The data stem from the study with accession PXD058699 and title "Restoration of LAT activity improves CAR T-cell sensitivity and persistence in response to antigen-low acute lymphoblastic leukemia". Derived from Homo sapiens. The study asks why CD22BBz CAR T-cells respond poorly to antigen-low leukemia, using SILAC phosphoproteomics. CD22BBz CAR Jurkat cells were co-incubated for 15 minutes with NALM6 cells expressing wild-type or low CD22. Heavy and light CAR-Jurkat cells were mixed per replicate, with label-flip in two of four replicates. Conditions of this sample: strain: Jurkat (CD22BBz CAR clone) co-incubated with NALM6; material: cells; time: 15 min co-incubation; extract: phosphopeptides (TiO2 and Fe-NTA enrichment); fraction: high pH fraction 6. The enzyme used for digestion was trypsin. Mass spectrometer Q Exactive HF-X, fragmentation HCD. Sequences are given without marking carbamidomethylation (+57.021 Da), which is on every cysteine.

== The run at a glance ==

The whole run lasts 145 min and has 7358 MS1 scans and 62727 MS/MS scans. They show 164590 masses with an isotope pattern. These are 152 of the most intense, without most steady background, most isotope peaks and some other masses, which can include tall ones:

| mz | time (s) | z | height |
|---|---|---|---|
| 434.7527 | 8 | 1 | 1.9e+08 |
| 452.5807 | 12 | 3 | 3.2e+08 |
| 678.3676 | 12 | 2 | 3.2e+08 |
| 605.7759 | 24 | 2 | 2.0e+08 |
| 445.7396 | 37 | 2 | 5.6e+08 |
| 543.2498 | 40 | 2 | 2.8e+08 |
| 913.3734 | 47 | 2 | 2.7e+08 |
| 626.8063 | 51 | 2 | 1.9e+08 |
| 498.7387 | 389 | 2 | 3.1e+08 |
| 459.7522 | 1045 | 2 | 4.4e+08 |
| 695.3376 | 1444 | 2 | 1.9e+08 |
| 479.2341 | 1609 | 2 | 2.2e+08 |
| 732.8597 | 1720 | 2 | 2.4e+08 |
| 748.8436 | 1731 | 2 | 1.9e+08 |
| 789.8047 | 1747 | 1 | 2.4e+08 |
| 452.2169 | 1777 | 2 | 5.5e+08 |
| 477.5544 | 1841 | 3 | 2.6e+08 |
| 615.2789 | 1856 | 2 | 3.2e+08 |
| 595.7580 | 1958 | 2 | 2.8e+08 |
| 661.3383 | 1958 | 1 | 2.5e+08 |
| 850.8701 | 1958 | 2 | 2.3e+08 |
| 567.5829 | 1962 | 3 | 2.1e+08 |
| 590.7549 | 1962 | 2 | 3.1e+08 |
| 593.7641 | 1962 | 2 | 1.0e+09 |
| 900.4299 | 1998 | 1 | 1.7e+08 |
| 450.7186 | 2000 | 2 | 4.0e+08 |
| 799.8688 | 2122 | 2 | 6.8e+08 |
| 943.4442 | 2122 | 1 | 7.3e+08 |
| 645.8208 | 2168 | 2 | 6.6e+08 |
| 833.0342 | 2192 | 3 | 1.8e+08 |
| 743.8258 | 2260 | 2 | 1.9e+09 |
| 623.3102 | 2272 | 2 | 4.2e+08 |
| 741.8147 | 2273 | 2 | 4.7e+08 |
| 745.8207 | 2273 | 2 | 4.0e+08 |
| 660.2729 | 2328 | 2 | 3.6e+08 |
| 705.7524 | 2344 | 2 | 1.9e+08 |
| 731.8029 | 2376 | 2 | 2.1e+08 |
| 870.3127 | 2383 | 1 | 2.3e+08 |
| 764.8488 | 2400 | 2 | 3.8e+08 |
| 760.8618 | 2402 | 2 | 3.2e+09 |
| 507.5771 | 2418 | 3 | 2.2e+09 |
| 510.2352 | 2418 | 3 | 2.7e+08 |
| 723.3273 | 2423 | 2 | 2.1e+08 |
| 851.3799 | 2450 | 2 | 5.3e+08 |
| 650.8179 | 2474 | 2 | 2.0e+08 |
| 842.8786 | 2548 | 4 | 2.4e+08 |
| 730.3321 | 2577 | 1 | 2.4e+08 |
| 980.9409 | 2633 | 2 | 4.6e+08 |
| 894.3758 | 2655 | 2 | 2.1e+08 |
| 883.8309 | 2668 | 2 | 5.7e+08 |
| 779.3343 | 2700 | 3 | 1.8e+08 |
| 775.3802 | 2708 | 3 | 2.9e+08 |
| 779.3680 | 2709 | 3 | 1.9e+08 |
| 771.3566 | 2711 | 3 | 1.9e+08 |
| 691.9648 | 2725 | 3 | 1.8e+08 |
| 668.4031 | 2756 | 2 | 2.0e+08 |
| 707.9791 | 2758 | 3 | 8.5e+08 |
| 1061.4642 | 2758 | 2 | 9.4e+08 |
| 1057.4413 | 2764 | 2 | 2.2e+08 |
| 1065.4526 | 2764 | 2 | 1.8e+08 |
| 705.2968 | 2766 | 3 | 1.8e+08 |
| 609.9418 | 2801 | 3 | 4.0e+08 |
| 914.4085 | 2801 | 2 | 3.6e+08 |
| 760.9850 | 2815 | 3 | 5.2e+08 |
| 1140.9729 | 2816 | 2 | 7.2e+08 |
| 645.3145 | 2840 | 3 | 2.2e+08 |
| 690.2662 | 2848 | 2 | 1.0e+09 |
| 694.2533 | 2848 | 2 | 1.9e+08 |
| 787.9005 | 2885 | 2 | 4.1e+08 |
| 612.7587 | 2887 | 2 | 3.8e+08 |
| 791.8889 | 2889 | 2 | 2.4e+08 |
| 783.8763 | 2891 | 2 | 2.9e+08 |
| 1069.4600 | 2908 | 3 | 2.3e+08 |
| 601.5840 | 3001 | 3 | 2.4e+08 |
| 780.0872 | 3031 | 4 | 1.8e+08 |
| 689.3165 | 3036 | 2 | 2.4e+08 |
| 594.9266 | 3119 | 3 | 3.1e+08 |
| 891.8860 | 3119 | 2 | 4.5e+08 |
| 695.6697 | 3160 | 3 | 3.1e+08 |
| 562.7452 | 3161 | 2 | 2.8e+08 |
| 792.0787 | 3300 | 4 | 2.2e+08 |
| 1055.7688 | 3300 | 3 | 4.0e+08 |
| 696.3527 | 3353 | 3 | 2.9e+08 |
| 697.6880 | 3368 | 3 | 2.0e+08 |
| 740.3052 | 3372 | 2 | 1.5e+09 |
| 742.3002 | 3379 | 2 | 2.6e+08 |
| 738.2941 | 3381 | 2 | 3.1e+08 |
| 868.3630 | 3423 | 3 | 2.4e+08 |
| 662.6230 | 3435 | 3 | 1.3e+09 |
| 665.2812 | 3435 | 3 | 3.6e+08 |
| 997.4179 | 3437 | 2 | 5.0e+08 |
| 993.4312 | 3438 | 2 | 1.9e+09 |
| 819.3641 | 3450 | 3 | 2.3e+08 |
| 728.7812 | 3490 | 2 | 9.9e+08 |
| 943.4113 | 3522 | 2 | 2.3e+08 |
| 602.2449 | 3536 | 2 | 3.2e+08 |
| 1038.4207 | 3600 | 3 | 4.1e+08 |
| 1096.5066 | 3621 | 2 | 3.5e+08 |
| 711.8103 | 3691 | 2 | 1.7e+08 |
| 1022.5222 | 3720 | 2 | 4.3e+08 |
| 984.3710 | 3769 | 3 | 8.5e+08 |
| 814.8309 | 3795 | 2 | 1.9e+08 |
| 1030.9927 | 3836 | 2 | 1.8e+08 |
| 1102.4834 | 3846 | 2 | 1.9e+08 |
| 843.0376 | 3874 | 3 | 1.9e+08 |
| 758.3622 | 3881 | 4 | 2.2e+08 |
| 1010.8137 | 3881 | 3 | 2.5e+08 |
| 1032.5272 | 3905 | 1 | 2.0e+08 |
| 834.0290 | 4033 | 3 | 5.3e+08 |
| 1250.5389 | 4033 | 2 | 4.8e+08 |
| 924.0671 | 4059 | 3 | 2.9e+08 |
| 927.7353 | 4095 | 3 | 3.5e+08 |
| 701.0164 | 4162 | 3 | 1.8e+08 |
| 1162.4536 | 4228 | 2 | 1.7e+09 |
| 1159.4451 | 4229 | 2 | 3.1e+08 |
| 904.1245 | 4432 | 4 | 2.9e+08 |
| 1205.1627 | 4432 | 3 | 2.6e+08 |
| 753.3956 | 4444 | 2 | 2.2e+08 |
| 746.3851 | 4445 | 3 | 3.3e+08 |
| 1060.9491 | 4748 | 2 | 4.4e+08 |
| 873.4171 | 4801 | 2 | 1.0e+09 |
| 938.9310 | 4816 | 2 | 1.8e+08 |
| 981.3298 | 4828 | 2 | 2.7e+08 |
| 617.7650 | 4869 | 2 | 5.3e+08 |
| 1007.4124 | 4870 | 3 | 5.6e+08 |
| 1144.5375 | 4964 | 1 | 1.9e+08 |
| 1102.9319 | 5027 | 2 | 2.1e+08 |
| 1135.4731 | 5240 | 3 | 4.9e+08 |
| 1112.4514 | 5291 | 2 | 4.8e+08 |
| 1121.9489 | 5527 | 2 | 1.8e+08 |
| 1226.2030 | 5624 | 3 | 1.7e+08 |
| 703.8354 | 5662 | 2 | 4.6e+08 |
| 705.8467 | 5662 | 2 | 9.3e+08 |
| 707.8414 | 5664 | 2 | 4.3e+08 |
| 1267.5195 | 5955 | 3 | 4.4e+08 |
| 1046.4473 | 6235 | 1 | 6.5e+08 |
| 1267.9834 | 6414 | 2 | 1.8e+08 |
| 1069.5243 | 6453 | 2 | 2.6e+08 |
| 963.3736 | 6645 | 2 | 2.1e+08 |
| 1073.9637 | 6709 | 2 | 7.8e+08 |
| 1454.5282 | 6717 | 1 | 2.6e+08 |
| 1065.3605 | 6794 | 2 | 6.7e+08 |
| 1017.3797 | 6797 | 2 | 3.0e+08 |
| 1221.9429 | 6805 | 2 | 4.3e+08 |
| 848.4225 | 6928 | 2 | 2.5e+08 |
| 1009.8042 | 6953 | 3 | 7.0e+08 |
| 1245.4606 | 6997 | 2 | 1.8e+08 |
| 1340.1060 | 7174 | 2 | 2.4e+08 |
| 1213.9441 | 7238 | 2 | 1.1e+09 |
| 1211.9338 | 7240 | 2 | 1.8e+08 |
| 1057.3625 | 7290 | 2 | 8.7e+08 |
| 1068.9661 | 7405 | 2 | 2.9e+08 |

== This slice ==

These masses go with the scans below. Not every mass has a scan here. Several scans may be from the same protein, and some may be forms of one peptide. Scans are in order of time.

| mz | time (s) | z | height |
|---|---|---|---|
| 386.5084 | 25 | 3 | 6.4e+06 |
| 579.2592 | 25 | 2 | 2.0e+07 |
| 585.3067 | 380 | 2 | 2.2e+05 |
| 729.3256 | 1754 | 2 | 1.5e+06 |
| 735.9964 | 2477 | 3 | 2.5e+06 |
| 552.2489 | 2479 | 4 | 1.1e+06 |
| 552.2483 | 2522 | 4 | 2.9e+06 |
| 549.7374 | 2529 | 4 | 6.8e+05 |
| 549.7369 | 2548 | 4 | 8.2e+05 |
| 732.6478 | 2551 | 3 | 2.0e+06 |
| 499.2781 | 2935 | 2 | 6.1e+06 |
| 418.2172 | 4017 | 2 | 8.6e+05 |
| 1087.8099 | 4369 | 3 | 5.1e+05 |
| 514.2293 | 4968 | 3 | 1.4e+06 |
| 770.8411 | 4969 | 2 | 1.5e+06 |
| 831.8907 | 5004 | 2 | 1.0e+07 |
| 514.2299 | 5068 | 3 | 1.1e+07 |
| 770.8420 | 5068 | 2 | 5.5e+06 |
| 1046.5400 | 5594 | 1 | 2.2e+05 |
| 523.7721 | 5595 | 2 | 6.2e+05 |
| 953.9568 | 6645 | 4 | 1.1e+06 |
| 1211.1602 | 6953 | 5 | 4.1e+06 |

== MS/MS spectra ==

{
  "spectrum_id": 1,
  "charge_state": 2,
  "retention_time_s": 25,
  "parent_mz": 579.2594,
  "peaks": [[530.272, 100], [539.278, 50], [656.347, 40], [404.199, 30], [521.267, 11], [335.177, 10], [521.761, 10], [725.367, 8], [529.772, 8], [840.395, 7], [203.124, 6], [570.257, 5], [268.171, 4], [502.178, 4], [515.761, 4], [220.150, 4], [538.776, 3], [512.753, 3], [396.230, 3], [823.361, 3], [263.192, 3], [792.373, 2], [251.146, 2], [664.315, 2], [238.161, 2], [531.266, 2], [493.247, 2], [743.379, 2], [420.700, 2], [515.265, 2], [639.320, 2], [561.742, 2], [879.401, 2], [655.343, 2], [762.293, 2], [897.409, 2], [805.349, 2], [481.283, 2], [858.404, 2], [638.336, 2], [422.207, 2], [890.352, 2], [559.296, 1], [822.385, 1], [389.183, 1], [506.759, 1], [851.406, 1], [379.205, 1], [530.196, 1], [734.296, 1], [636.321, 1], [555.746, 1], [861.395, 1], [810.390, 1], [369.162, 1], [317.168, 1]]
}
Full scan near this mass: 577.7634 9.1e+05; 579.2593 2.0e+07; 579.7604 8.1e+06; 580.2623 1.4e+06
ID: GR[+6.0201]DS[+79.9663]PYQSR[+6.0201], 0.99
Protein: Serine/arginine-rich splicing factor 9 (SRSF9, Q13242)
Annotated peaks: 203.12 = b(2)-NH3 | 220.15 = b(2) | 251.15 = y(2)-NH3 | 268.17 = y(2) | 317.17 = b(3)-H2O | 335.18 = b(3) | 379.21 = y(3)-NH3 | 389.18 = internal-PYQ | 396.23 = y(3) | 404.20 = b(4)-H3PO4 | 420.70 = y(7)-H3PO4(2+) | 502.18 = b(4) | 530.27 = precursor-H3PO4(2+) | 559.30 = y(4) | 570.26 = precursor-H2O(2+) | 638.34 = y(5)-H2O | 639.32 = y(5)-NH3 | 656.35 = y(5) | 664.32 = b(6)-H3PO4 | 725.37 = y(6)-H3PO4 | 734.30 = a(6) | 762.29 = b(6) | 792.37 = b(7)-H3PO4 | 840.40 = y(7)-H3PO4 | 879.40 = b(8)-H3PO4 | 890.35 = b(7)

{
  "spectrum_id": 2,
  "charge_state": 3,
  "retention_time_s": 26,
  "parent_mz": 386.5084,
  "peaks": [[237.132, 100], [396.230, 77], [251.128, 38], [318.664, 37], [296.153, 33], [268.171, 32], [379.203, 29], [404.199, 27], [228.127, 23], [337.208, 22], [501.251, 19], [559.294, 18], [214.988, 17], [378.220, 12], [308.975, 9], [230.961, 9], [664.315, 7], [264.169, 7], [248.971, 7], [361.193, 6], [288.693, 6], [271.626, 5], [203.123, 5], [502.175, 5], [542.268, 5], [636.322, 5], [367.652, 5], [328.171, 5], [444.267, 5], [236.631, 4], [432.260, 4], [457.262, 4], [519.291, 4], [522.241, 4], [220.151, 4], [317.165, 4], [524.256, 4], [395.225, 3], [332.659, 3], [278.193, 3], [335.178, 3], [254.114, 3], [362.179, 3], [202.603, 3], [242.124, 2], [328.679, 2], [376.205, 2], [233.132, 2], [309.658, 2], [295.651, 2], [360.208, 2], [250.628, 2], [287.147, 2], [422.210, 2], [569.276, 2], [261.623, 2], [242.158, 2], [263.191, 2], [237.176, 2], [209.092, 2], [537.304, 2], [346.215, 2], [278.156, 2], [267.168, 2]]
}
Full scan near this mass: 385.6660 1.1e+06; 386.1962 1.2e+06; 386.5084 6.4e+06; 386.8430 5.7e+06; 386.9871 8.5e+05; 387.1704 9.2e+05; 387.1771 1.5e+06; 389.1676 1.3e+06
Same neutral mass as scan 1, in a different charge state and at about the same time. Recurring here: that scan's b(2), b(3), b(4), y(2), y(3) and y(4).
ID: GR[+6.0201]DS[+79.9663]PYQSR[+6.0201], 0.99
Protein: Serine/arginine-rich splicing factor 9 (SRSF9, Q13242)
Annotated peaks: 202.60 = b(4)-H3PO4(2+) | 203.12 = b(2)-NH3 | 220.15 = b(2) | 251.13 = b(5)-H3PO4(2+) | 268.17 = y(2) | 278.16 = internal-R[+6.0201]D | 317.17 = b(3)-H2O | 328.68 = y(5)(2+) | 332.66 = b(6)-H3PO4(2+) | 335.18 = b(3) | 378.22 = y(3)-H2O | 379.20 = y(3)-NH3 | 396.23 = y(3) | 404.20 = b(4)-H3PO4 | 501.25 = b(5)-H3PO4 | 502.18 = b(4) | 542.27 = y(4)-NH3 | 559.29 = y(4) | 664.32 = b(6)-H3PO4

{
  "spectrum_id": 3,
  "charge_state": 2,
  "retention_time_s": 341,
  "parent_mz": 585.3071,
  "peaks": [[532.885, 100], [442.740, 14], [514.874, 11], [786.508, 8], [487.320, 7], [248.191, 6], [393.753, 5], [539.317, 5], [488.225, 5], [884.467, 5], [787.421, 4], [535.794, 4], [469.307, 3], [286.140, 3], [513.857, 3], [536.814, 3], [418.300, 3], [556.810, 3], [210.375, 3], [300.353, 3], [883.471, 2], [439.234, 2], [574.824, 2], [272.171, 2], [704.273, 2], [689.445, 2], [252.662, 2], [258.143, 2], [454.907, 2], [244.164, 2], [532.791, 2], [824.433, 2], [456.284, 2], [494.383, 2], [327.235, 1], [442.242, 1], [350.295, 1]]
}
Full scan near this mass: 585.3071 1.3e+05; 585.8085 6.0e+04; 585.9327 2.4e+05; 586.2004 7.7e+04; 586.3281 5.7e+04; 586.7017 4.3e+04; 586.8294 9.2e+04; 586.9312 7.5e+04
ID: GEVPPK[+4.0251]ET[+79.9663]PK[+4.0251], 0.55
Protein: MARCKS-related protein (MARCKSL1, P49006), if the peptide is right
Annotated peaks: 248.19 = y(2) | 258.14 = a(3) | 286.14 = b(3) | 327.24 = internal-PPK[+4.0251] | 393.75 = y(7)-H3PO4(2+) | 442.74 = y(7)(2+) | 689.45 = y(6)-H3PO4 | 787.42 = y(6) | 884.47 = y(7)

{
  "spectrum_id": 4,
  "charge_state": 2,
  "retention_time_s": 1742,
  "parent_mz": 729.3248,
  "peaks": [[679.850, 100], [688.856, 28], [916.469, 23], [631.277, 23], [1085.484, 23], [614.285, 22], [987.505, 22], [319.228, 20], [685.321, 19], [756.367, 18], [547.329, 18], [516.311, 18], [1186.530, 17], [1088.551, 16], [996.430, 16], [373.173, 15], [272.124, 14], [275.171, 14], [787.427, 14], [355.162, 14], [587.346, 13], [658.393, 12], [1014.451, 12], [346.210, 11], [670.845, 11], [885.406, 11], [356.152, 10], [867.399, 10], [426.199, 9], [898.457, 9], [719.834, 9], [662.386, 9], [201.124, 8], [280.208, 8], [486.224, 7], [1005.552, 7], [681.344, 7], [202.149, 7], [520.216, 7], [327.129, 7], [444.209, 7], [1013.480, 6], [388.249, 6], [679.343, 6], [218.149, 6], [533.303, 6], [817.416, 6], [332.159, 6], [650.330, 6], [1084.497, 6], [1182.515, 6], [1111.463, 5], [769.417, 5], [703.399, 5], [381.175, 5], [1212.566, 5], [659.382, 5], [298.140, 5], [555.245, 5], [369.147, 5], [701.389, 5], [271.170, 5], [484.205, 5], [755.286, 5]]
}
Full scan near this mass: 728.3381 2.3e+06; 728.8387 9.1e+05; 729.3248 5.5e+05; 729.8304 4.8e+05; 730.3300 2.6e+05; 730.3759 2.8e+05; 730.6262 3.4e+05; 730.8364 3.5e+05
ID: GDVTAEEAAGAS[+79.9663]PAK[+4.0251], 0.99
Protein: MARCKS-related protein (MARCKSL1, P49006)
Annotated peaks: 201.12 = internal-VT | 272.12 = b(3) | 319.23 = y(3) | 355.16 = b(4)-H2O | 373.17 = b(4) | 388.25 = y(4)-H3PO4 | 426.20 = b(5)-H2O | 444.21 = b(5) | 486.22 = y(4) | 516.31 = y(6)-H3PO4 | 555.25 = b(6)-H2O | 587.35 = y(7)-H3PO4 | 614.29 = y(6) | 685.32 = y(7) | 756.37 = y(8) | 787.43 = y(9)-H3PO4 | 867.40 = y(9)-H2O | 885.41 = y(9) | 916.47 = y(10)-H3PO4 | 987.51 = y(11)-H3PO4 | 996.43 = y(10)-H2O | 1014.45 = y(10) | 1085.48 = y(11) | 1088.55 = y(12)-H3PO4 | 1186.53 = y(12)

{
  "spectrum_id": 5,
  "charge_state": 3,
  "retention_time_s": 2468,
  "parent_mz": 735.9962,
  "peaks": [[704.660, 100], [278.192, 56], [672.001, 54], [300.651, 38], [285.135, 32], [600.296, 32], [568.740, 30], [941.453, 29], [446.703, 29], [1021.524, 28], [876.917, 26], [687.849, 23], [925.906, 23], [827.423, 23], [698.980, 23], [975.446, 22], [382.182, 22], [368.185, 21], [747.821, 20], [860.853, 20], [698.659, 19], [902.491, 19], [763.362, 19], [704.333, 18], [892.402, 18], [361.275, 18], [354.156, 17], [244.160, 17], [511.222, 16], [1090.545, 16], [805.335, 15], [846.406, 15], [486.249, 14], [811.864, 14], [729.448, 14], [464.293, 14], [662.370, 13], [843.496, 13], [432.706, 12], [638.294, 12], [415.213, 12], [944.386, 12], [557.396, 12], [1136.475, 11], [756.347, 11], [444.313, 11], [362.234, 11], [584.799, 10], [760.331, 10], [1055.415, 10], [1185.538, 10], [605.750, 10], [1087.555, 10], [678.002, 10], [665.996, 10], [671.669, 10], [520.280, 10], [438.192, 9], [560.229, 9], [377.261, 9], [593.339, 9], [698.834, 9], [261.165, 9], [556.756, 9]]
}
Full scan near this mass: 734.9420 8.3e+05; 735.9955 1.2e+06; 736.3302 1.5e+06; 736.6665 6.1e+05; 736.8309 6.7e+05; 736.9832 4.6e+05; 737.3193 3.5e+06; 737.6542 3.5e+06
ID: R[+6.0201]DHANYEEDENGDIT[+79.9663]PIK[+4.0251], 0.99
Protein: M-phase phosphoprotein 6 (MPHOSPH6, Q99547)
Annotated peaks: 300.65 = b(5)(2+) | 361.28 = y(3) | 382.18 = b(6)(2+) | 415.21 = b(3) | 438.19 = b(7)-NH3(2+) | 444.31 = y(4)-H3PO4 | 446.70 = b(7)(2+) | 486.25 = b(4) | 511.22 = b(8)(2+) | 557.40 = y(5)-H3PO4 | 560.23 = b(9)-NH3(2+) | 568.74 = b(9)(2+) | 600.30 = b(5) | 729.45 = y(7)-H3PO4 | 763.36 = b(6) | 827.42 = y(7) | 843.50 = y(8)-H3PO4 | 892.40 = b(7) | 941.45 = y(8) | 1087.56 = y(10)-H3PO4 | 1136.48 = b(9) | 1185.54 = y(10)

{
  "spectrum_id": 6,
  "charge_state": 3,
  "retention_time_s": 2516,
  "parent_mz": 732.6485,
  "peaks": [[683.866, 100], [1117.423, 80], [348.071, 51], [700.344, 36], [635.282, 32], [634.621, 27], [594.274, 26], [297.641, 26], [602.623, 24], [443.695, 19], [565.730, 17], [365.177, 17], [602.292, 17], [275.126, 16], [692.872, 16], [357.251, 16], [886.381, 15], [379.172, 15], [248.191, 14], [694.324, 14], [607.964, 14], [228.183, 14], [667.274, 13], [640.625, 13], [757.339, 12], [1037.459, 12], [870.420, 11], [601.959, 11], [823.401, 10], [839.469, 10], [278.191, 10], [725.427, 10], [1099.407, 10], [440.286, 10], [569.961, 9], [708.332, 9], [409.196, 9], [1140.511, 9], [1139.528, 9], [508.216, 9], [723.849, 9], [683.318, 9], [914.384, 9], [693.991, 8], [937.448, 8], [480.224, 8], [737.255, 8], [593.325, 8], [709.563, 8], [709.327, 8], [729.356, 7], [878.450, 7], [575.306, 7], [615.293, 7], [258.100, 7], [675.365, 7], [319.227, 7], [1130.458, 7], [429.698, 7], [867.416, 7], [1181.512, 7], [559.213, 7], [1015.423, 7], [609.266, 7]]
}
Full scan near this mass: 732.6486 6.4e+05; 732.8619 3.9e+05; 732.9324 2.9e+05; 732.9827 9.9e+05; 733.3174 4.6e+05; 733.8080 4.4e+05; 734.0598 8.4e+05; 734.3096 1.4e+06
ID: RDHANYEEDENGDIT[+79.9663]PIK, 0.99
Protein: M-phase phosphoprotein 6 (MPHOSPH6, Q99547)
Annotated peaks: 297.64 = b(5)(2+) | 357.25 = y(3) | 379.17 = b(6)(2+) | 409.20 = b(3) | 440.29 = y(4)-H3PO4 | 443.70 = b(7)(2+) | 508.22 = b(8)(2+) | 565.73 = b(9)(2+) | 594.27 = b(5) | 725.43 = y(7)-H3PO4 | 757.34 = b(6) | 823.40 = y(7) | 839.47 = y(8)-H3PO4 | 886.38 = b(7) | 937.45 = y(8) | 1015.42 = b(8) | 1130.46 = b(9) | 1181.51 = y(10)

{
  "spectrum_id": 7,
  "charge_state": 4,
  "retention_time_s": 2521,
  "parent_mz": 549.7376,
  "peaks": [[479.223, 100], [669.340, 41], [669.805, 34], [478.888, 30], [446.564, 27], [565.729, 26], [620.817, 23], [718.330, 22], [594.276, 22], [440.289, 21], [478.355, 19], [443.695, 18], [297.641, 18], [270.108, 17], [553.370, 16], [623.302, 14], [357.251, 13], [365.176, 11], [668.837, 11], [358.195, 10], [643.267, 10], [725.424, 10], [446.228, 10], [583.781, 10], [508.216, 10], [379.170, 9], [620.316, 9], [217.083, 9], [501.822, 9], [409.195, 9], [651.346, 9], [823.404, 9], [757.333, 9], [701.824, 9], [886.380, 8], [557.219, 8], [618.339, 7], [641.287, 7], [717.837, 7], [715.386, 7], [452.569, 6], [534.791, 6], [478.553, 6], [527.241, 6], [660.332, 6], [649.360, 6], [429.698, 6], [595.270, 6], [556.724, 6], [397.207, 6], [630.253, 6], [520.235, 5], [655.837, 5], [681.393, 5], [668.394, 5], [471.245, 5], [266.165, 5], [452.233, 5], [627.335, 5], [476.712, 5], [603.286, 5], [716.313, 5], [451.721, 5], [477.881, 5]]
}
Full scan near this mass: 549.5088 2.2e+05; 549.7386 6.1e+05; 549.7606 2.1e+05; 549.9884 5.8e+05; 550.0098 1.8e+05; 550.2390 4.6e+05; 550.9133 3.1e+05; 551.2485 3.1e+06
Same neutral mass as scan 6, at another charge and at about the same time. The peaks in common include that scan's b(6), b(6)(2+), b(7), b(7)(2+), b(8)(2+), b(9)(2+), y(3) and y(7).
ID: RDHANYEEDENGDIT[+79.9663]PIK, 0.99
Protein: M-phase phosphoprotein 6 (MPHOSPH6, Q99547)
Annotated peaks: 297.64 = b(5)(2+) | 357.25 = y(3) | 379.17 = b(6)(2+) | 409.20 = b(3) | 440.29 = y(4)-H3PO4 | 443.70 = b(7)(2+) | 508.22 = b(8)(2+) | 553.37 = y(5)-H3PO4 | 556.72 = b(9)-H2O(2+) | 557.22 = b(9)-NH3(2+) | 565.73 = b(9)(2+) | 594.28 = b(5) | 630.25 = b(10)(2+) | 651.35 = y(5) | 668.39 = y(6)-H3PO4 | 725.42 = y(7)-H3PO4 | 757.33 = b(6) | 823.40 = y(7) | 886.38 = b(7)

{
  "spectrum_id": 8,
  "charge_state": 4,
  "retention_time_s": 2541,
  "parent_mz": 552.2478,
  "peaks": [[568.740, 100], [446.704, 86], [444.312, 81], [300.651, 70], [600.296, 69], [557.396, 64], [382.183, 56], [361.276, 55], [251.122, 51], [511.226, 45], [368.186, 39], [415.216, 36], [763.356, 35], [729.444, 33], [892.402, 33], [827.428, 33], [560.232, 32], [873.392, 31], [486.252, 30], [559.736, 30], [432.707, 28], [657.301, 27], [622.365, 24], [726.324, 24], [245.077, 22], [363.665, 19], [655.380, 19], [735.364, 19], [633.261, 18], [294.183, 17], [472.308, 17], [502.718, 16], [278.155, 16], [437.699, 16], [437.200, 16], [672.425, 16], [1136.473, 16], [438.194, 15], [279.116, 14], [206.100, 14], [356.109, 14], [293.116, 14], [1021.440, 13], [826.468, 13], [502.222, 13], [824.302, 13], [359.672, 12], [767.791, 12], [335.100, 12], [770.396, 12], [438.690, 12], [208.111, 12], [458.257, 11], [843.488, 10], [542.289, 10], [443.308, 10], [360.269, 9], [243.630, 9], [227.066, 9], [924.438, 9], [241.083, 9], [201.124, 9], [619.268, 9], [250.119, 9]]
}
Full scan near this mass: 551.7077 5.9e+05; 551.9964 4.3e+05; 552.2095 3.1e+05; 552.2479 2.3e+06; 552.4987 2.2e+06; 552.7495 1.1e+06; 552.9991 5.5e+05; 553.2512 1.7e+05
The same neutral mass as scan 5, in a different charge state. The peaks in common include that scan's b(6)(2+), b(7), b(7)(2+), b(8)(2+), b(9), b(9)(2+), y(3) and y(7).
ID: R[+6.0201]DHANYEEDENGDIT[+79.9663]PIK[+4.0251], 0.99
Protein: M-phase phosphoprotein 6 (MPHOSPH6, Q99547)
Annotated peaks: 208.11 = b(3)(2+) | 227.07 = internal-ED-H2O | 243.63 = b(4)(2+) | 245.08 = internal-ED | 278.16 = b(2) | 293.12 = internal-YE | 300.65 = b(5)(2+) | 361.28 = y(3) | 382.18 = b(6)(2+) | 415.22 = b(3) | 437.70 = b(7)-H2O(2+) | 438.19 = b(7)-NH3(2+) | 444.31 = y(4)-H3PO4 | 446.70 = b(7)(2+) | 458.26 = a(4) | 486.25 = b(4) | 502.22 = b(8)-H2O(2+) | 502.72 = b(8)-NH3(2+) | 511.23 = b(8)(2+) | 542.29 = y(4) | 557.40 = y(5)-H3PO4 | 559.74 = b(9)-H2O(2+) | 560.23 = b(9)-NH3(2+) | 568.74 = b(9)(2+) | 600.30 = b(5) | 633.26 = b(10)(2+) | 655.38 = y(5) | 672.43 = y(6)-H3PO4 | 729.44 = y(7)-H3PO4 | 735.36 = a(6) | 763.36 = b(6) | 767.79 = b(13)-NH3(2+) | 770.40 = y(6) | 827.43 = y(7) | 843.49 = y(8)-H3PO4 | 892.40 = b(7) | 924.44 = y(8)-NH3 | 1021.44 = b(8) | 1136.47 = b(9)

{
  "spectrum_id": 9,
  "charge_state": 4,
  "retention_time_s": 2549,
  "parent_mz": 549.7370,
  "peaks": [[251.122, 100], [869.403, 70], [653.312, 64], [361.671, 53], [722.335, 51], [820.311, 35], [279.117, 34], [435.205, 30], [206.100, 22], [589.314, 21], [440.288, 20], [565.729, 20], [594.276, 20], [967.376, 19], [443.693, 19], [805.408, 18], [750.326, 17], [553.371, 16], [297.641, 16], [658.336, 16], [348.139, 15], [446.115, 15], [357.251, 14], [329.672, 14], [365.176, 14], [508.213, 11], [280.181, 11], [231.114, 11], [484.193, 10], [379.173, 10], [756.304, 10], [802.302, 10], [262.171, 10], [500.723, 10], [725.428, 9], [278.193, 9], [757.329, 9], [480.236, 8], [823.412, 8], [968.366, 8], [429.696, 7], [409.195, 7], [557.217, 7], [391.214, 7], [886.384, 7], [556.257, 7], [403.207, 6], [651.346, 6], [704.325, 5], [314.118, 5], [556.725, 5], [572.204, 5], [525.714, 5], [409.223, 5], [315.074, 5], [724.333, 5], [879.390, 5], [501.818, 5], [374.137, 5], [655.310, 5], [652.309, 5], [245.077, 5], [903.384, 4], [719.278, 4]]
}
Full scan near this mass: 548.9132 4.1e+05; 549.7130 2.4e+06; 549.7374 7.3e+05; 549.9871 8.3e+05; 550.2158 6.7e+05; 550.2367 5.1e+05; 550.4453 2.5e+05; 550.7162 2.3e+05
The same precursor as scan 7 and at about the same time. Shared peaks include that scan's b(6), b(6)(2+), b(7), b(7)(2+), b(8)(2+), b(9)(2+), y(3) and y(5).
ID: RDHANYEEDENGDIT[+79.9663]PIK, 0.99
Protein: M-phase phosphoprotein 6 (MPHOSPH6, Q99547)
Annotated peaks: 297.64 = b(5)(2+) | 357.25 = y(3) | 379.17 = b(6)(2+) | 409.20 = b(3) | 440.29 = y(4)-H3PO4 | 443.69 = b(7)(2+) | 480.24 = b(4) | 508.21 = b(8)(2+) | 553.37 = y(5)-H3PO4 | 556.73 = b(9)-H2O(2+) | 557.22 = b(9)-NH3(2+) | 565.73 = b(9)(2+) | 594.28 = b(5) | 651.35 = y(5) | 725.43 = y(7)-H3PO4 | 757.33 = b(6) | 886.38 = b(7)

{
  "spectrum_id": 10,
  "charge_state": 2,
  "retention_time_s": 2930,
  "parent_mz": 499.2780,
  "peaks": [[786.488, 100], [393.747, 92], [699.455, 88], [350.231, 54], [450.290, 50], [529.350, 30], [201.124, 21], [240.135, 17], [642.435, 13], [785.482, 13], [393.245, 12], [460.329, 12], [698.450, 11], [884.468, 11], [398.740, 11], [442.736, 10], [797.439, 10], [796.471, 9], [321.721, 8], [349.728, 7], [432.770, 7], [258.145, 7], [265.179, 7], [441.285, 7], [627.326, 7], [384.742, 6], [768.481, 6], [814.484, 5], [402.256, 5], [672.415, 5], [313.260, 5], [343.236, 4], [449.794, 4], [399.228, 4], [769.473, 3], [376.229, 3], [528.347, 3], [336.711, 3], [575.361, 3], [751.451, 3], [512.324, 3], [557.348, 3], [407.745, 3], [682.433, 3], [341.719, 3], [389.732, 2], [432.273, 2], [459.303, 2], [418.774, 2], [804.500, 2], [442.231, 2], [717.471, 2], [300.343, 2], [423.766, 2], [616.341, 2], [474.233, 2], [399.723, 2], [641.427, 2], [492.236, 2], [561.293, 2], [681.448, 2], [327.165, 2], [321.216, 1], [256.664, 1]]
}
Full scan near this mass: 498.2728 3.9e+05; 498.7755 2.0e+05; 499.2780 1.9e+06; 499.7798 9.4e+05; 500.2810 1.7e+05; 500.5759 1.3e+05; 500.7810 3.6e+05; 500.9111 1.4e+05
ID: LSGLS[+79.9663]FK[+4.0251]R[+6.0201], 0.99
Protein: MARCKS-related protein (MARCKSL1, P49006)
Annotated peaks: 201.12 = b(2) | 240.14 = b(3)-H2O | 258.15 = b(3) | 265.18 = y(4)-H3PO4(2+) | 313.26 = y(2) | 321.72 = y(5)-H3PO4(2+) | 350.23 = y(6)-H3PO4(2+) | 393.75 = y(7)-H3PO4(2+) | 442.74 = y(7)(2+) | 450.29 = precursor-H3PO4(2+) | 460.33 = y(3) | 529.35 = y(4)-H3PO4 | 627.33 = y(4) | 642.44 = y(5)-H3PO4 | 699.46 = y(6)-H3PO4 | 786.49 = y(7)-H3PO4 | 797.44 = y(6) | 884.47 = y(7)

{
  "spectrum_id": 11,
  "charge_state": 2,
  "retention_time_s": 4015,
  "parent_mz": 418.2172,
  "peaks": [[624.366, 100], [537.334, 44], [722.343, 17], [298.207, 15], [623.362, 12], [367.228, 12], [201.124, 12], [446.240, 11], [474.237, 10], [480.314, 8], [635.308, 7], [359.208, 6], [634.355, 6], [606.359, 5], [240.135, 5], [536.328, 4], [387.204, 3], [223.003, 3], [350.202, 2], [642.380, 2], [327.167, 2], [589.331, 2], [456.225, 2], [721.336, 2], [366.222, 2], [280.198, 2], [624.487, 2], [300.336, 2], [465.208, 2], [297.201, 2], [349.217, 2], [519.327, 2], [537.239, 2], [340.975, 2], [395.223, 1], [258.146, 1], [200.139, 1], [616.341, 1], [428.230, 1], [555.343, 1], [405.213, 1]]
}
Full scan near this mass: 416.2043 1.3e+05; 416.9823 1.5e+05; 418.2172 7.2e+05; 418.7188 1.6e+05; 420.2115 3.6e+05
Relative to scan 10, the neutral mass is about 162.12 Da lighter. The peaks in common include that scan's b(2) and b(3). Shifted by that mass: scan 10's y(3) to 298.21 (y(2) here), y(4) to 465.21 (y(3) here), y(6) to 635.31 (y(5) here), y(7) to 722.34 (y(6) here).
ID: LSGLS[+79.9663]FK[+4.0251], 0.99
Protein: MARCKS-related protein (MARCKSL1, P49006)
Annotated peaks: 201.12 = b(2) | 240.14 = b(3)-H2O | 258.15 = b(3) | 280.20 = y(2)-H2O | 298.21 = y(2) | 367.23 = y(3)-H3PO4 | 465.21 = y(3) | 480.31 = y(4)-H3PO4 | 537.33 = y(5)-H3PO4 | 624.37 = y(6)-H3PO4 | 635.31 = y(5) | 722.34 = y(6)

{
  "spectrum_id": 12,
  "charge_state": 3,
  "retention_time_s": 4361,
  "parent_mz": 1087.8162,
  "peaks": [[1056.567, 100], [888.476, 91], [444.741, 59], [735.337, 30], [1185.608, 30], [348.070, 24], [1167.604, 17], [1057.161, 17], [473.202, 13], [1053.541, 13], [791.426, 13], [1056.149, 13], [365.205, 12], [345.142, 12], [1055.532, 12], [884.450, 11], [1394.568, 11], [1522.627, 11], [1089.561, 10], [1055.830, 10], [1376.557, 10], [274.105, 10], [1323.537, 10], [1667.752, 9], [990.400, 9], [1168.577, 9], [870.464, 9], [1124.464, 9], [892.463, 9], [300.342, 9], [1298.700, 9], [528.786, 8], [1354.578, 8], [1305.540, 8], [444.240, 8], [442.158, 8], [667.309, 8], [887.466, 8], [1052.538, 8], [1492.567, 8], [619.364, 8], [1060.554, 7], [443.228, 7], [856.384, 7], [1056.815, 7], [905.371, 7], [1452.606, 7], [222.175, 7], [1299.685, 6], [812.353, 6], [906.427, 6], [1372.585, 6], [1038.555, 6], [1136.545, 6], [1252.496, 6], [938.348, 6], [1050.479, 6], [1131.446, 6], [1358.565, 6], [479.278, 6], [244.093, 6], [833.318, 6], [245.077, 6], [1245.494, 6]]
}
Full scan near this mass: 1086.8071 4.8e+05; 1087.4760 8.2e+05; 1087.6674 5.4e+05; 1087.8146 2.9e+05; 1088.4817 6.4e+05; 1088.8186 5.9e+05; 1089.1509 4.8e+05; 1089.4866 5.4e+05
ID: GEGES[+79.9663]PPVNGTDEAAGATGDAIEPAPPSQGAEAK[+4.0251], 0.75; or GEGESPPVNGTDEAAGAT[+79.9663]GDAIEPAPPSQGAEAK[+4.0251], 0.15
Protein: MARCKS-related protein (MARCKSL1, P49006)
Annotated peaks for the leading candidate: 222.18 = y(2) | 244.09 = b(3) | 245.08 = internal-DE | 274.11 = internal-GTD | 345.14 = internal-ATGD | 442.16 = b(5)-H3PO4 | 444.74 = y(9)(2+) | 479.28 = y(5) | 528.79 = y(11)(2+) | 735.34 = b(8)-H3PO4 | 791.43 = y(8) | 833.32 = b(8) | 870.46 = y(9)-H2O | 888.48 = y(9) | 1038.56 = y(11)-H2O | 1056.57 = y(11) | 1167.60 = y(12)-H2O | 1168.58 = y(12)-NH3 | 1185.61 = y(12) | 1298.70 = y(13)

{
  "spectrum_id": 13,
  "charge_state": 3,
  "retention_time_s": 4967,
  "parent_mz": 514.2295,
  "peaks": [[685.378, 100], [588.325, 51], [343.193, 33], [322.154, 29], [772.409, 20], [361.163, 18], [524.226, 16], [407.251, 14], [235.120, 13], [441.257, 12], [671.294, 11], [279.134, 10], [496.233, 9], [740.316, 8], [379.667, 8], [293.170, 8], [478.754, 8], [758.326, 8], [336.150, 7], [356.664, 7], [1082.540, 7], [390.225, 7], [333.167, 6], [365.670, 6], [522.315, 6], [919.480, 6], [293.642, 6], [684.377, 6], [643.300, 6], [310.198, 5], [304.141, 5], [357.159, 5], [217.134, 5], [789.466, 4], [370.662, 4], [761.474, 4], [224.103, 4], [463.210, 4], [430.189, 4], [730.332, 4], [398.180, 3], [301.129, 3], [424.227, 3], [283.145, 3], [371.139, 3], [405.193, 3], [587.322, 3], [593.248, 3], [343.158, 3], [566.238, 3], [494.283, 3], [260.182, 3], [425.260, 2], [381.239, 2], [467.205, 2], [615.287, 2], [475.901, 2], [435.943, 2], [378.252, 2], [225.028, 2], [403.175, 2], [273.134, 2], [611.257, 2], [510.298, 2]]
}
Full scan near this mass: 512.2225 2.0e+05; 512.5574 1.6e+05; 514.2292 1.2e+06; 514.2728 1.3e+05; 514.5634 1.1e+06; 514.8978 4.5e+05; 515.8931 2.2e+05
ID: GS[+79.9663]PHYFSPFR[+6.0201]PY, 0.99
Protein: Serine/arginine-rich splicing factor 9 (SRSF9, Q13242)
Annotated peaks: 224.10 = b(3)-H3PO4 | 225.03 = b(2) | 235.12 = internal-PH | 260.18 = internal-R[+6.0201]P | 273.13 = internal-HY-CO | 279.13 = y(2) | 301.13 = internal-HY | 310.20 = internal-FR[+6.0201] | 336.15 = b(6)-H3PO4(2+) | 343.19 = y(5)(2+) | 361.16 = b(4)-H3PO4 | 379.67 = b(7)-H3PO4(2+) | 398.18 = internal-PHY | 407.25 = internal-PFR[+6.0201] | 424.23 = y(3)-NH3 | 441.26 = y(3) | 494.28 = internal-SPFR[+6.0201] | 524.23 = b(5)-H3PO4 | 588.33 = y(4) | 671.29 = b(6)-H3PO4 | 685.38 = y(5) | 758.33 = b(7)-H3PO4 | 772.41 = y(6) | 919.48 = y(7) | 1082.54 = y(8)

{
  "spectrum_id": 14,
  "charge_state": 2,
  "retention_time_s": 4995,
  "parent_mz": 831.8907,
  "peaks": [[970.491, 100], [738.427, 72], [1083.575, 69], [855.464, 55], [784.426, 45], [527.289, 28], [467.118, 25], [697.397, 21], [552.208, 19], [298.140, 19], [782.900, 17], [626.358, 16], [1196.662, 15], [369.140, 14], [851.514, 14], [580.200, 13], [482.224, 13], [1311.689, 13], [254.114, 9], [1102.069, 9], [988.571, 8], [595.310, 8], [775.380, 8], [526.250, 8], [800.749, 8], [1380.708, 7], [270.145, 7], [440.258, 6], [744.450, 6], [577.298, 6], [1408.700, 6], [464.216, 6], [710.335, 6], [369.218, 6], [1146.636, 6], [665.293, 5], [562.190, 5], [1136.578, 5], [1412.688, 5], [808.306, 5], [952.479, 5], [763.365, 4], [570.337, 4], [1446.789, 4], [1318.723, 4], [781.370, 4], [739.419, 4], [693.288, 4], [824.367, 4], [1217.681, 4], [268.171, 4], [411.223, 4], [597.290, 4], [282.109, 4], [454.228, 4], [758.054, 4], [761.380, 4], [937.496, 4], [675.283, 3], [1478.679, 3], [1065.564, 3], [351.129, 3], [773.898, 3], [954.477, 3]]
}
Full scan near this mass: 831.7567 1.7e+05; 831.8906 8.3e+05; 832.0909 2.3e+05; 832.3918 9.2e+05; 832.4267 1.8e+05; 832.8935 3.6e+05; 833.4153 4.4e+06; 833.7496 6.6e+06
ID: SPS[+79.9663]DLLDASAVSATSR[+6.0201], 0.75; or S[+79.9663]PSDLLDASAVSATSR[+6.0201], 0.25
Protein: Syntaxin-10 (STX10, O60499)
Annotated peaks for the leading candidate: 254.11 = b(3)-H3PO4 | 268.17 = y(2) | 369.14 = b(4)-H3PO4 | 369.22 = y(3) | 440.26 = y(4) | 467.12 = b(4) | 482.22 = b(5)-H3PO4 | 527.29 = y(5) | 552.21 = a(5) | 562.19 = b(5)-H2O | 580.20 = b(5) | 595.31 = b(6)-H3PO4 | 626.36 = y(6) | 665.29 = a(6) | 675.28 = b(6)-H2O | 693.29 = b(6) | 697.40 = y(7) | 710.34 = b(7)-H3PO4 | 781.37 = b(8)-H3PO4 | 782.90 = precursor-H3PO4(2+) | 784.43 = y(8) | 808.31 = b(7) | 855.46 = y(9) | 952.48 = y(10)-H2O | 970.49 = y(10) | 1065.56 = y(11)-H2O | 1083.58 = y(11) | 1196.66 = y(12) | 1311.69 = y(13) | 1380.71 = y(14)-H3PO4 | 1478.68 = y(14)

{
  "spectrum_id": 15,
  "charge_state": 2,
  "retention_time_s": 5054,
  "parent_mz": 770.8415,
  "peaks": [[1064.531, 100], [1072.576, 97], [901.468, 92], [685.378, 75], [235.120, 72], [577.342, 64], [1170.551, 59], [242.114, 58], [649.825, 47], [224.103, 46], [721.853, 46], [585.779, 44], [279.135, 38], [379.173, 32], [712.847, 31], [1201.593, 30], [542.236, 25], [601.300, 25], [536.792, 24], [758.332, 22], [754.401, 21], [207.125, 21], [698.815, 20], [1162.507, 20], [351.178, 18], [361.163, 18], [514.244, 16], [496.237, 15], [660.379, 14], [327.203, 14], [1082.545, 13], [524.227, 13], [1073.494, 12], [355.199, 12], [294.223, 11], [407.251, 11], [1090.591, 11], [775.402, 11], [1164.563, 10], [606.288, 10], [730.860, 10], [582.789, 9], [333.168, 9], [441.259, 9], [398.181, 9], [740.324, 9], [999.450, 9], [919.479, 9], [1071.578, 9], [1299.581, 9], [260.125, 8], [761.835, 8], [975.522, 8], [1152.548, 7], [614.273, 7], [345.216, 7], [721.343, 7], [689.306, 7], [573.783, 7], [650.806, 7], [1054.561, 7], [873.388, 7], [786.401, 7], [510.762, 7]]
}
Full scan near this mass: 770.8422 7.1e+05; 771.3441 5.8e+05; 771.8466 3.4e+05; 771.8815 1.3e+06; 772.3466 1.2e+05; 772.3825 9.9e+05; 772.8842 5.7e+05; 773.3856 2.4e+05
The same neutral mass as scan 13, at another charge. A modification may sit on another residue here, which would move the fragments between the two sites. The peaks in common include that scan's y(2), y(3) and y(5).
ID: GSPHYFS[+79.9663]PFR[+6.0201]PY, 0.99
Protein: Serine/arginine-rich splicing factor 9 (SRSF9, Q13242)
Annotated peaks: 207.13 = internal-PH-CO | 224.10 = b(3)-H2O | 235.12 = internal-PH | 242.11 = b(3) | 279.14 = y(2) | 351.18 = a(4) | 361.16 = b(4)-H2O | 379.17 = b(4) | 398.18 = internal-PHY | 407.25 = internal-PFR[+6.0201] | 441.26 = y(3) | 514.24 = a(5) | 524.23 = b(5)-H2O | 542.24 = b(5) | 582.79 = b(10)-H3PO4(2+) | 601.30 = y(9)-H3PO4(2+) | 649.83 = y(10)-H3PO4(2+) | 685.38 = y(5) | 689.31 = b(6) | 698.82 = y(10)(2+) | 721.85 = precursor-H3PO4(2+) | 754.40 = y(6)-H3PO4 | 758.33 = b(7)-H3PO4 | 761.84 = precursor-H2O(2+) | 901.47 = y(7)-H3PO4 | 999.45 = y(7) | 1064.53 = y(8)-H3PO4 | 1162.51 = y(8) | 1164.56 = b(10)-H3PO4 | 1201.59 = y(9)-H3PO4

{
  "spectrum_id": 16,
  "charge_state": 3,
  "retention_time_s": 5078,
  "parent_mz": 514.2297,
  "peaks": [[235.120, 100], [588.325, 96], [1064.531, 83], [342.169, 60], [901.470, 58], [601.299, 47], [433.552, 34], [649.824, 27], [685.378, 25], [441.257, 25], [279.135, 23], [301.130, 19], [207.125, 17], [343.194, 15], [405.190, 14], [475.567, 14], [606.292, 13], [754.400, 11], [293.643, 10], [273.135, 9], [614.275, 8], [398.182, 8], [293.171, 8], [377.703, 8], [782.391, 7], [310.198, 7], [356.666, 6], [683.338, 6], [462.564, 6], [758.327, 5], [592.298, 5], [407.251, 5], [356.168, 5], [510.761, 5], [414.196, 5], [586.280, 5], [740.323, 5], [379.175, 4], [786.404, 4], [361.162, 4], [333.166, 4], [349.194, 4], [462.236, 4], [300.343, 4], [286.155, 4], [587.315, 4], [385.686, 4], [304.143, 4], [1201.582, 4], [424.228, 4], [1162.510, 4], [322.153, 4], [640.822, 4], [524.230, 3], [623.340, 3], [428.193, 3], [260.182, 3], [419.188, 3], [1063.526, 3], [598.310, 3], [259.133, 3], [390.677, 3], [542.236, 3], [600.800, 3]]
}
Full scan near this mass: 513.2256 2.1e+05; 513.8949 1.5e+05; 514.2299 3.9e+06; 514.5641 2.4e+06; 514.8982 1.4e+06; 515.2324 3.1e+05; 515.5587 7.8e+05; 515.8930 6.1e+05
The same precursor as scan 13, but 2 min later. A modification may sit on another residue here, which would move the fragments between the two sites. Recurring here: that scan's y(2), y(3), y(4), y(5) and y(5)(2+).
ID: GSPHYFS[+79.9663]PFR[+6.0201]PY, 0.99
Protein: Serine/arginine-rich splicing factor 9 (SRSF9, Q13242)
Annotated peaks: 207.13 = internal-PH-CO | 235.12 = internal-PH | 260.18 = internal-R[+6.0201]P | 273.14 = internal-HY-CO | 279.14 = y(2) | 286.16 = y(4)-NH3(2+) | 301.13 = internal-HY | 304.14 = internal-SPH-H2O | 310.20 = internal-FR[+6.0201] | 322.15 = internal-SPH | 343.19 = y(5)(2+) | 361.16 = b(4)-H2O | 377.70 = y(6)-H3PO4(2+) | 379.18 = b(4) | 398.18 = internal-PHY | 407.25 = internal-PFR[+6.0201] | 424.23 = y(3)-NH3 | 428.19 = b(8)-H3PO4(2+) | 441.26 = y(3) | 524.23 = b(5)-H2O | 542.24 = b(5) | 588.33 = y(4) | 601.30 = y(9)-H3PO4(2+) | 649.82 = y(10)-H3PO4(2+) | 685.38 = y(5) | 754.40 = y(6)-H3PO4 | 758.33 = b(7)-H3PO4 | 901.47 = y(7)-H3PO4 | 1064.53 = y(8)-H3PO4 | 1162.51 = y(8) | 1201.58 = y(9)-H3PO4

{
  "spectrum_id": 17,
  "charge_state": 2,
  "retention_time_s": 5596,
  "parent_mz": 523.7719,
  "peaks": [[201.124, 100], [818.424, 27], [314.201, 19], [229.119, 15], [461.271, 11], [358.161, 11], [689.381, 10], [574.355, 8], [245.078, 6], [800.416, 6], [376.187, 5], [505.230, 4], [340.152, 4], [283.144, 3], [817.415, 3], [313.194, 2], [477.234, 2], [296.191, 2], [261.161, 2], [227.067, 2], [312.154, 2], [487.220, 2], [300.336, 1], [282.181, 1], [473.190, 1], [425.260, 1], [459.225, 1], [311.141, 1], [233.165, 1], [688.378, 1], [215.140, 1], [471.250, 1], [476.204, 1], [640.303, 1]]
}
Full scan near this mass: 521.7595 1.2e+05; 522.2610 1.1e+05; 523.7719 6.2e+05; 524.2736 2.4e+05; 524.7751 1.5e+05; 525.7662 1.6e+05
ID: DLEDLFYK[+4.0251], 0.99
Protein: Serine/arginine-rich splicing factor 9 (SRSF9, Q13242)
Annotated peaks: 201.12 = a(2) | 227.07 = internal-ED-H2O | 229.12 = b(2) | 233.17 = internal-LF-CO | 245.08 = internal-ED | 261.16 = internal-LF | 283.14 = internal-FY-CO | 296.19 = y(2)-H2O | 311.14 = internal-FY | 314.20 = y(2) | 340.15 = b(3)-H2O | 358.16 = b(3) | 376.19 = internal-DLF | 461.27 = y(3) | 471.25 = internal-LEDL | 473.19 = b(4) | 505.23 = internal-EDLF | 574.36 = y(4) | 689.38 = y(5) | 800.42 = y(6)-H2O | 818.42 = y(6)

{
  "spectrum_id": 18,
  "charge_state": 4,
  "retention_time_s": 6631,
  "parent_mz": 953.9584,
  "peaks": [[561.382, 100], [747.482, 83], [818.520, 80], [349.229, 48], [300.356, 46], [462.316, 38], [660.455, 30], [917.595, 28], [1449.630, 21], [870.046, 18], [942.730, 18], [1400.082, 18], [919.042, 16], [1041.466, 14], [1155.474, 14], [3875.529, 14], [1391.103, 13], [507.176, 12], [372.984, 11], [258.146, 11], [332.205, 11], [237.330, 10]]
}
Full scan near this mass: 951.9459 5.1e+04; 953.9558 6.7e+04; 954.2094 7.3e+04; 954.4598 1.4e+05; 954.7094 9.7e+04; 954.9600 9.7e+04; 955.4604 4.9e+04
ID: SENNS[+79.9663]SNSDIVHVEK[+4.0251]EEVPEGMEEAAVASVVLPAR[+6.0201], 0.15; or SENNSS[+79.9663]NSDIVHVEK[+4.0251]EEVPEGMEEAAVASVVLPAR[+6.0201], 0.15; or SENNSSNS[+79.9663]DIVHVEK[+4.0251]EEVPEGMEEAAVASVVLPAR[+6.0201], 0.15; or S[+79.9663]ENNSSNSDIVHVEK[+4.0251]EEVPEGMEEAAVASVVLPAR[+6.0201], 0.15
Protein: Bcl-2-like protein 13 (BCL2L13, Q9BXK5), if the peptide is right
Annotated peaks for the leading candidate: 258.15 = internal-VAS | 332.21 = y(3)-NH3 | 349.23 = y(3) | 462.32 = y(4) | 561.38 = y(5) | 660.46 = y(6) | 747.48 = y(7) | 818.52 = y(8) | 917.60 = y(9) | 1041.47 = b(18)(2+)

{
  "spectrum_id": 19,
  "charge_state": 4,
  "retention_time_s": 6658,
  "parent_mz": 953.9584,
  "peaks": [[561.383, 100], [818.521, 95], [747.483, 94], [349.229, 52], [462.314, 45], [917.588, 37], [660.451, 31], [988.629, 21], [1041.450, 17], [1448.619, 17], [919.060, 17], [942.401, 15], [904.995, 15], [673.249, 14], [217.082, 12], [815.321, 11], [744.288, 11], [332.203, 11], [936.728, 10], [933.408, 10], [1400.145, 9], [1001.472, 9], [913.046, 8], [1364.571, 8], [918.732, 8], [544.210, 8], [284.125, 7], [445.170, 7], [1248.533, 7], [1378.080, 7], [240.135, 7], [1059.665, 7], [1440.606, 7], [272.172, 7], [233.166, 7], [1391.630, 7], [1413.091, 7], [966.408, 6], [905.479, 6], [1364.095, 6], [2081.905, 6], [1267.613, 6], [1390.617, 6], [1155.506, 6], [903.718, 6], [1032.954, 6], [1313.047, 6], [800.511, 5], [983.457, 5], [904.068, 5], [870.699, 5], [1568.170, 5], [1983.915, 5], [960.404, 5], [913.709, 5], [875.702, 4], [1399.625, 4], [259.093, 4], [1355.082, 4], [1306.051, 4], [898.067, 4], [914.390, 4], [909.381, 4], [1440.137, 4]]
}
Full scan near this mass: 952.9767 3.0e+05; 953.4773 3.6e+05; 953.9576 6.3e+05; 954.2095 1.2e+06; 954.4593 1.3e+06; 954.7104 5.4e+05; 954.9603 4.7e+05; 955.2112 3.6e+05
ID: SENNS[+79.9663]SNSDIVHVEK[+4.0251]EEVPEGMEEAAVASVVLPAR[+6.0201], 0.30; or SENNSS[+79.9663]NSDIVHVEK[+4.0251]EEVPEGMEEAAVASVVLPAR[+6.0201], 0.30; or SENNSSNS[+79.9663]DIVHVEK[+4.0251]EEVPEGMEEAAVASVVLPAR[+6.0201], 0.25
Protein: Bcl-2-like protein 13 (BCL2L13, Q9BXK5)
Annotated peaks for the leading candidate: 217.08 = b(2) | 259.09 = internal-EE | 284.13 = internal-PEG | 332.20 = y(3)-NH3 | 349.23 = y(3) | 445.17 = b(4) | 462.31 = y(4) | 544.21 = internal-PEGME | 561.38 = y(5) | 660.45 = y(6) | 673.25 = internal-PEGMEE | 747.48 = y(7) | 800.51 = y(8)-H2O | 818.52 = y(8) | 875.70 = b(23)(3+) | 917.59 = y(9) | 942.40 = b(25)(3+) | 988.63 = y(10) | 1032.95 = b(18)-NH3(2+) | 1041.45 = b(18)(2+) | 1059.67 = y(11) | 1248.53 = b(22)(2+) | 1313.05 = b(23)(2+) | 1364.10 = b(25)-H3PO4(2+) | 1399.63 = b(26)-H3PO4(2+) | 1413.09 = b(25)(2+) | 1448.62 = b(26)(2+) | 1568.17 = b(29)-H2O(2+) | 1983.92 = b(18)-H3PO4 | 2081.91 = b(18)

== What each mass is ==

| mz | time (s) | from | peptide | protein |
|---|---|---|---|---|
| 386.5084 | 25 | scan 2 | GR[+6.0201]DS[+79.9663]PYQSR[+6.0201] | SRSF9 |
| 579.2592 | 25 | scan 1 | GR[+6.0201]DS[+79.9663]PYQSR[+6.0201] | SRSF9 |
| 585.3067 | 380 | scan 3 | GEVPPK[+4.0251]ET[+79.9663]PK[+4.0251] (uncertain) | MARCKSL1, if the peptide is right |
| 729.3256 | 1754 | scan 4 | GDVTAEEAAGAS[+79.9663]PAK[+4.0251] | MARCKSL1 |
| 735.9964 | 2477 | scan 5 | R[+6.0201]DHANYEEDENGDIT[+79.9663]PIK[+4.0251] | MPHOSPH6 |
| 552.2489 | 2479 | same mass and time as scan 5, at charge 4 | R[+6.0201]DHANYEEDENGDIT[+79.9663]PIK[+4.0251] | MPHOSPH6 |
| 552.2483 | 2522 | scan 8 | R[+6.0201]DHANYEEDENGDIT[+79.9663]PIK[+4.0251] | MPHOSPH6 |
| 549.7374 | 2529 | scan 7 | RDHANYEEDENGDIT[+79.9663]PIK | MPHOSPH6 |
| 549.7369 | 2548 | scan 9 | RDHANYEEDENGDIT[+79.9663]PIK | MPHOSPH6 |
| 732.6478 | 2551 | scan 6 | RDHANYEEDENGDIT[+79.9663]PIK | MPHOSPH6 |
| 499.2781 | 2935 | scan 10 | LSGLS[+79.9663]FK[+4.0251]R[+6.0201] | MARCKSL1 |
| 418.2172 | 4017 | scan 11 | LSGLS[+79.9663]FK[+4.0251] | MARCKSL1 |
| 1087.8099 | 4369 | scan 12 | GEGES[+79.9663]PPVNGTDEAAGATGDAIEPAPPSQGAEAK[+4.0251] (site uncertain) | MARCKSL1 |
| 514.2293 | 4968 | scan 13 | GS[+79.9663]PHYFSPFR[+6.0201]PY | SRSF9 |
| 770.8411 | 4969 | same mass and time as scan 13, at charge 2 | GS[+79.9663]PHYFSPFR[+6.0201]PY | SRSF9 |
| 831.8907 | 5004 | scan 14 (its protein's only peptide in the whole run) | SPS[+79.9663]DLLDASAVSATSR[+6.0201] (site uncertain) | STX10 (rests on one peptide) |
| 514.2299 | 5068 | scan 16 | GSPHYFS[+79.9663]PFR[+6.0201]PY | SRSF9 |
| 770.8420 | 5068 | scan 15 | GSPHYFS[+79.9663]PFR[+6.0201]PY | SRSF9 |
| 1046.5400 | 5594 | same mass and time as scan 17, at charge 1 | DLEDLFYK[+4.0251] | SRSF9 |
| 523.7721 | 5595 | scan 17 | DLEDLFYK[+4.0251] | SRSF9 |
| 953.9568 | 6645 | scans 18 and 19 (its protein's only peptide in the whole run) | SENNS[+79.9663]SNSDIVHVEK[+4.0251]EEVPEGMEEAAVASVVLPAR[+6.0201] (site uncertain) | BCL2L13 (rests on one peptide) |
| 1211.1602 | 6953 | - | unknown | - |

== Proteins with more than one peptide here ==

- Scans 1, 2, 13, 15, 16 and 17: 3 peptides of Serine/arginine-rich splicing factor 9 (SRSF9, Q13242). These scans cover residues 29-36 and 201-221 of its 221 residues.
- Scans 4, 10, 11 and 12: 4 peptides of MARCKS-related protein (MARCKSL1, P49006). These scans cover residues 11-25, 44-77 and 100-107 of its 195 residues. Scan 3 may belong here too.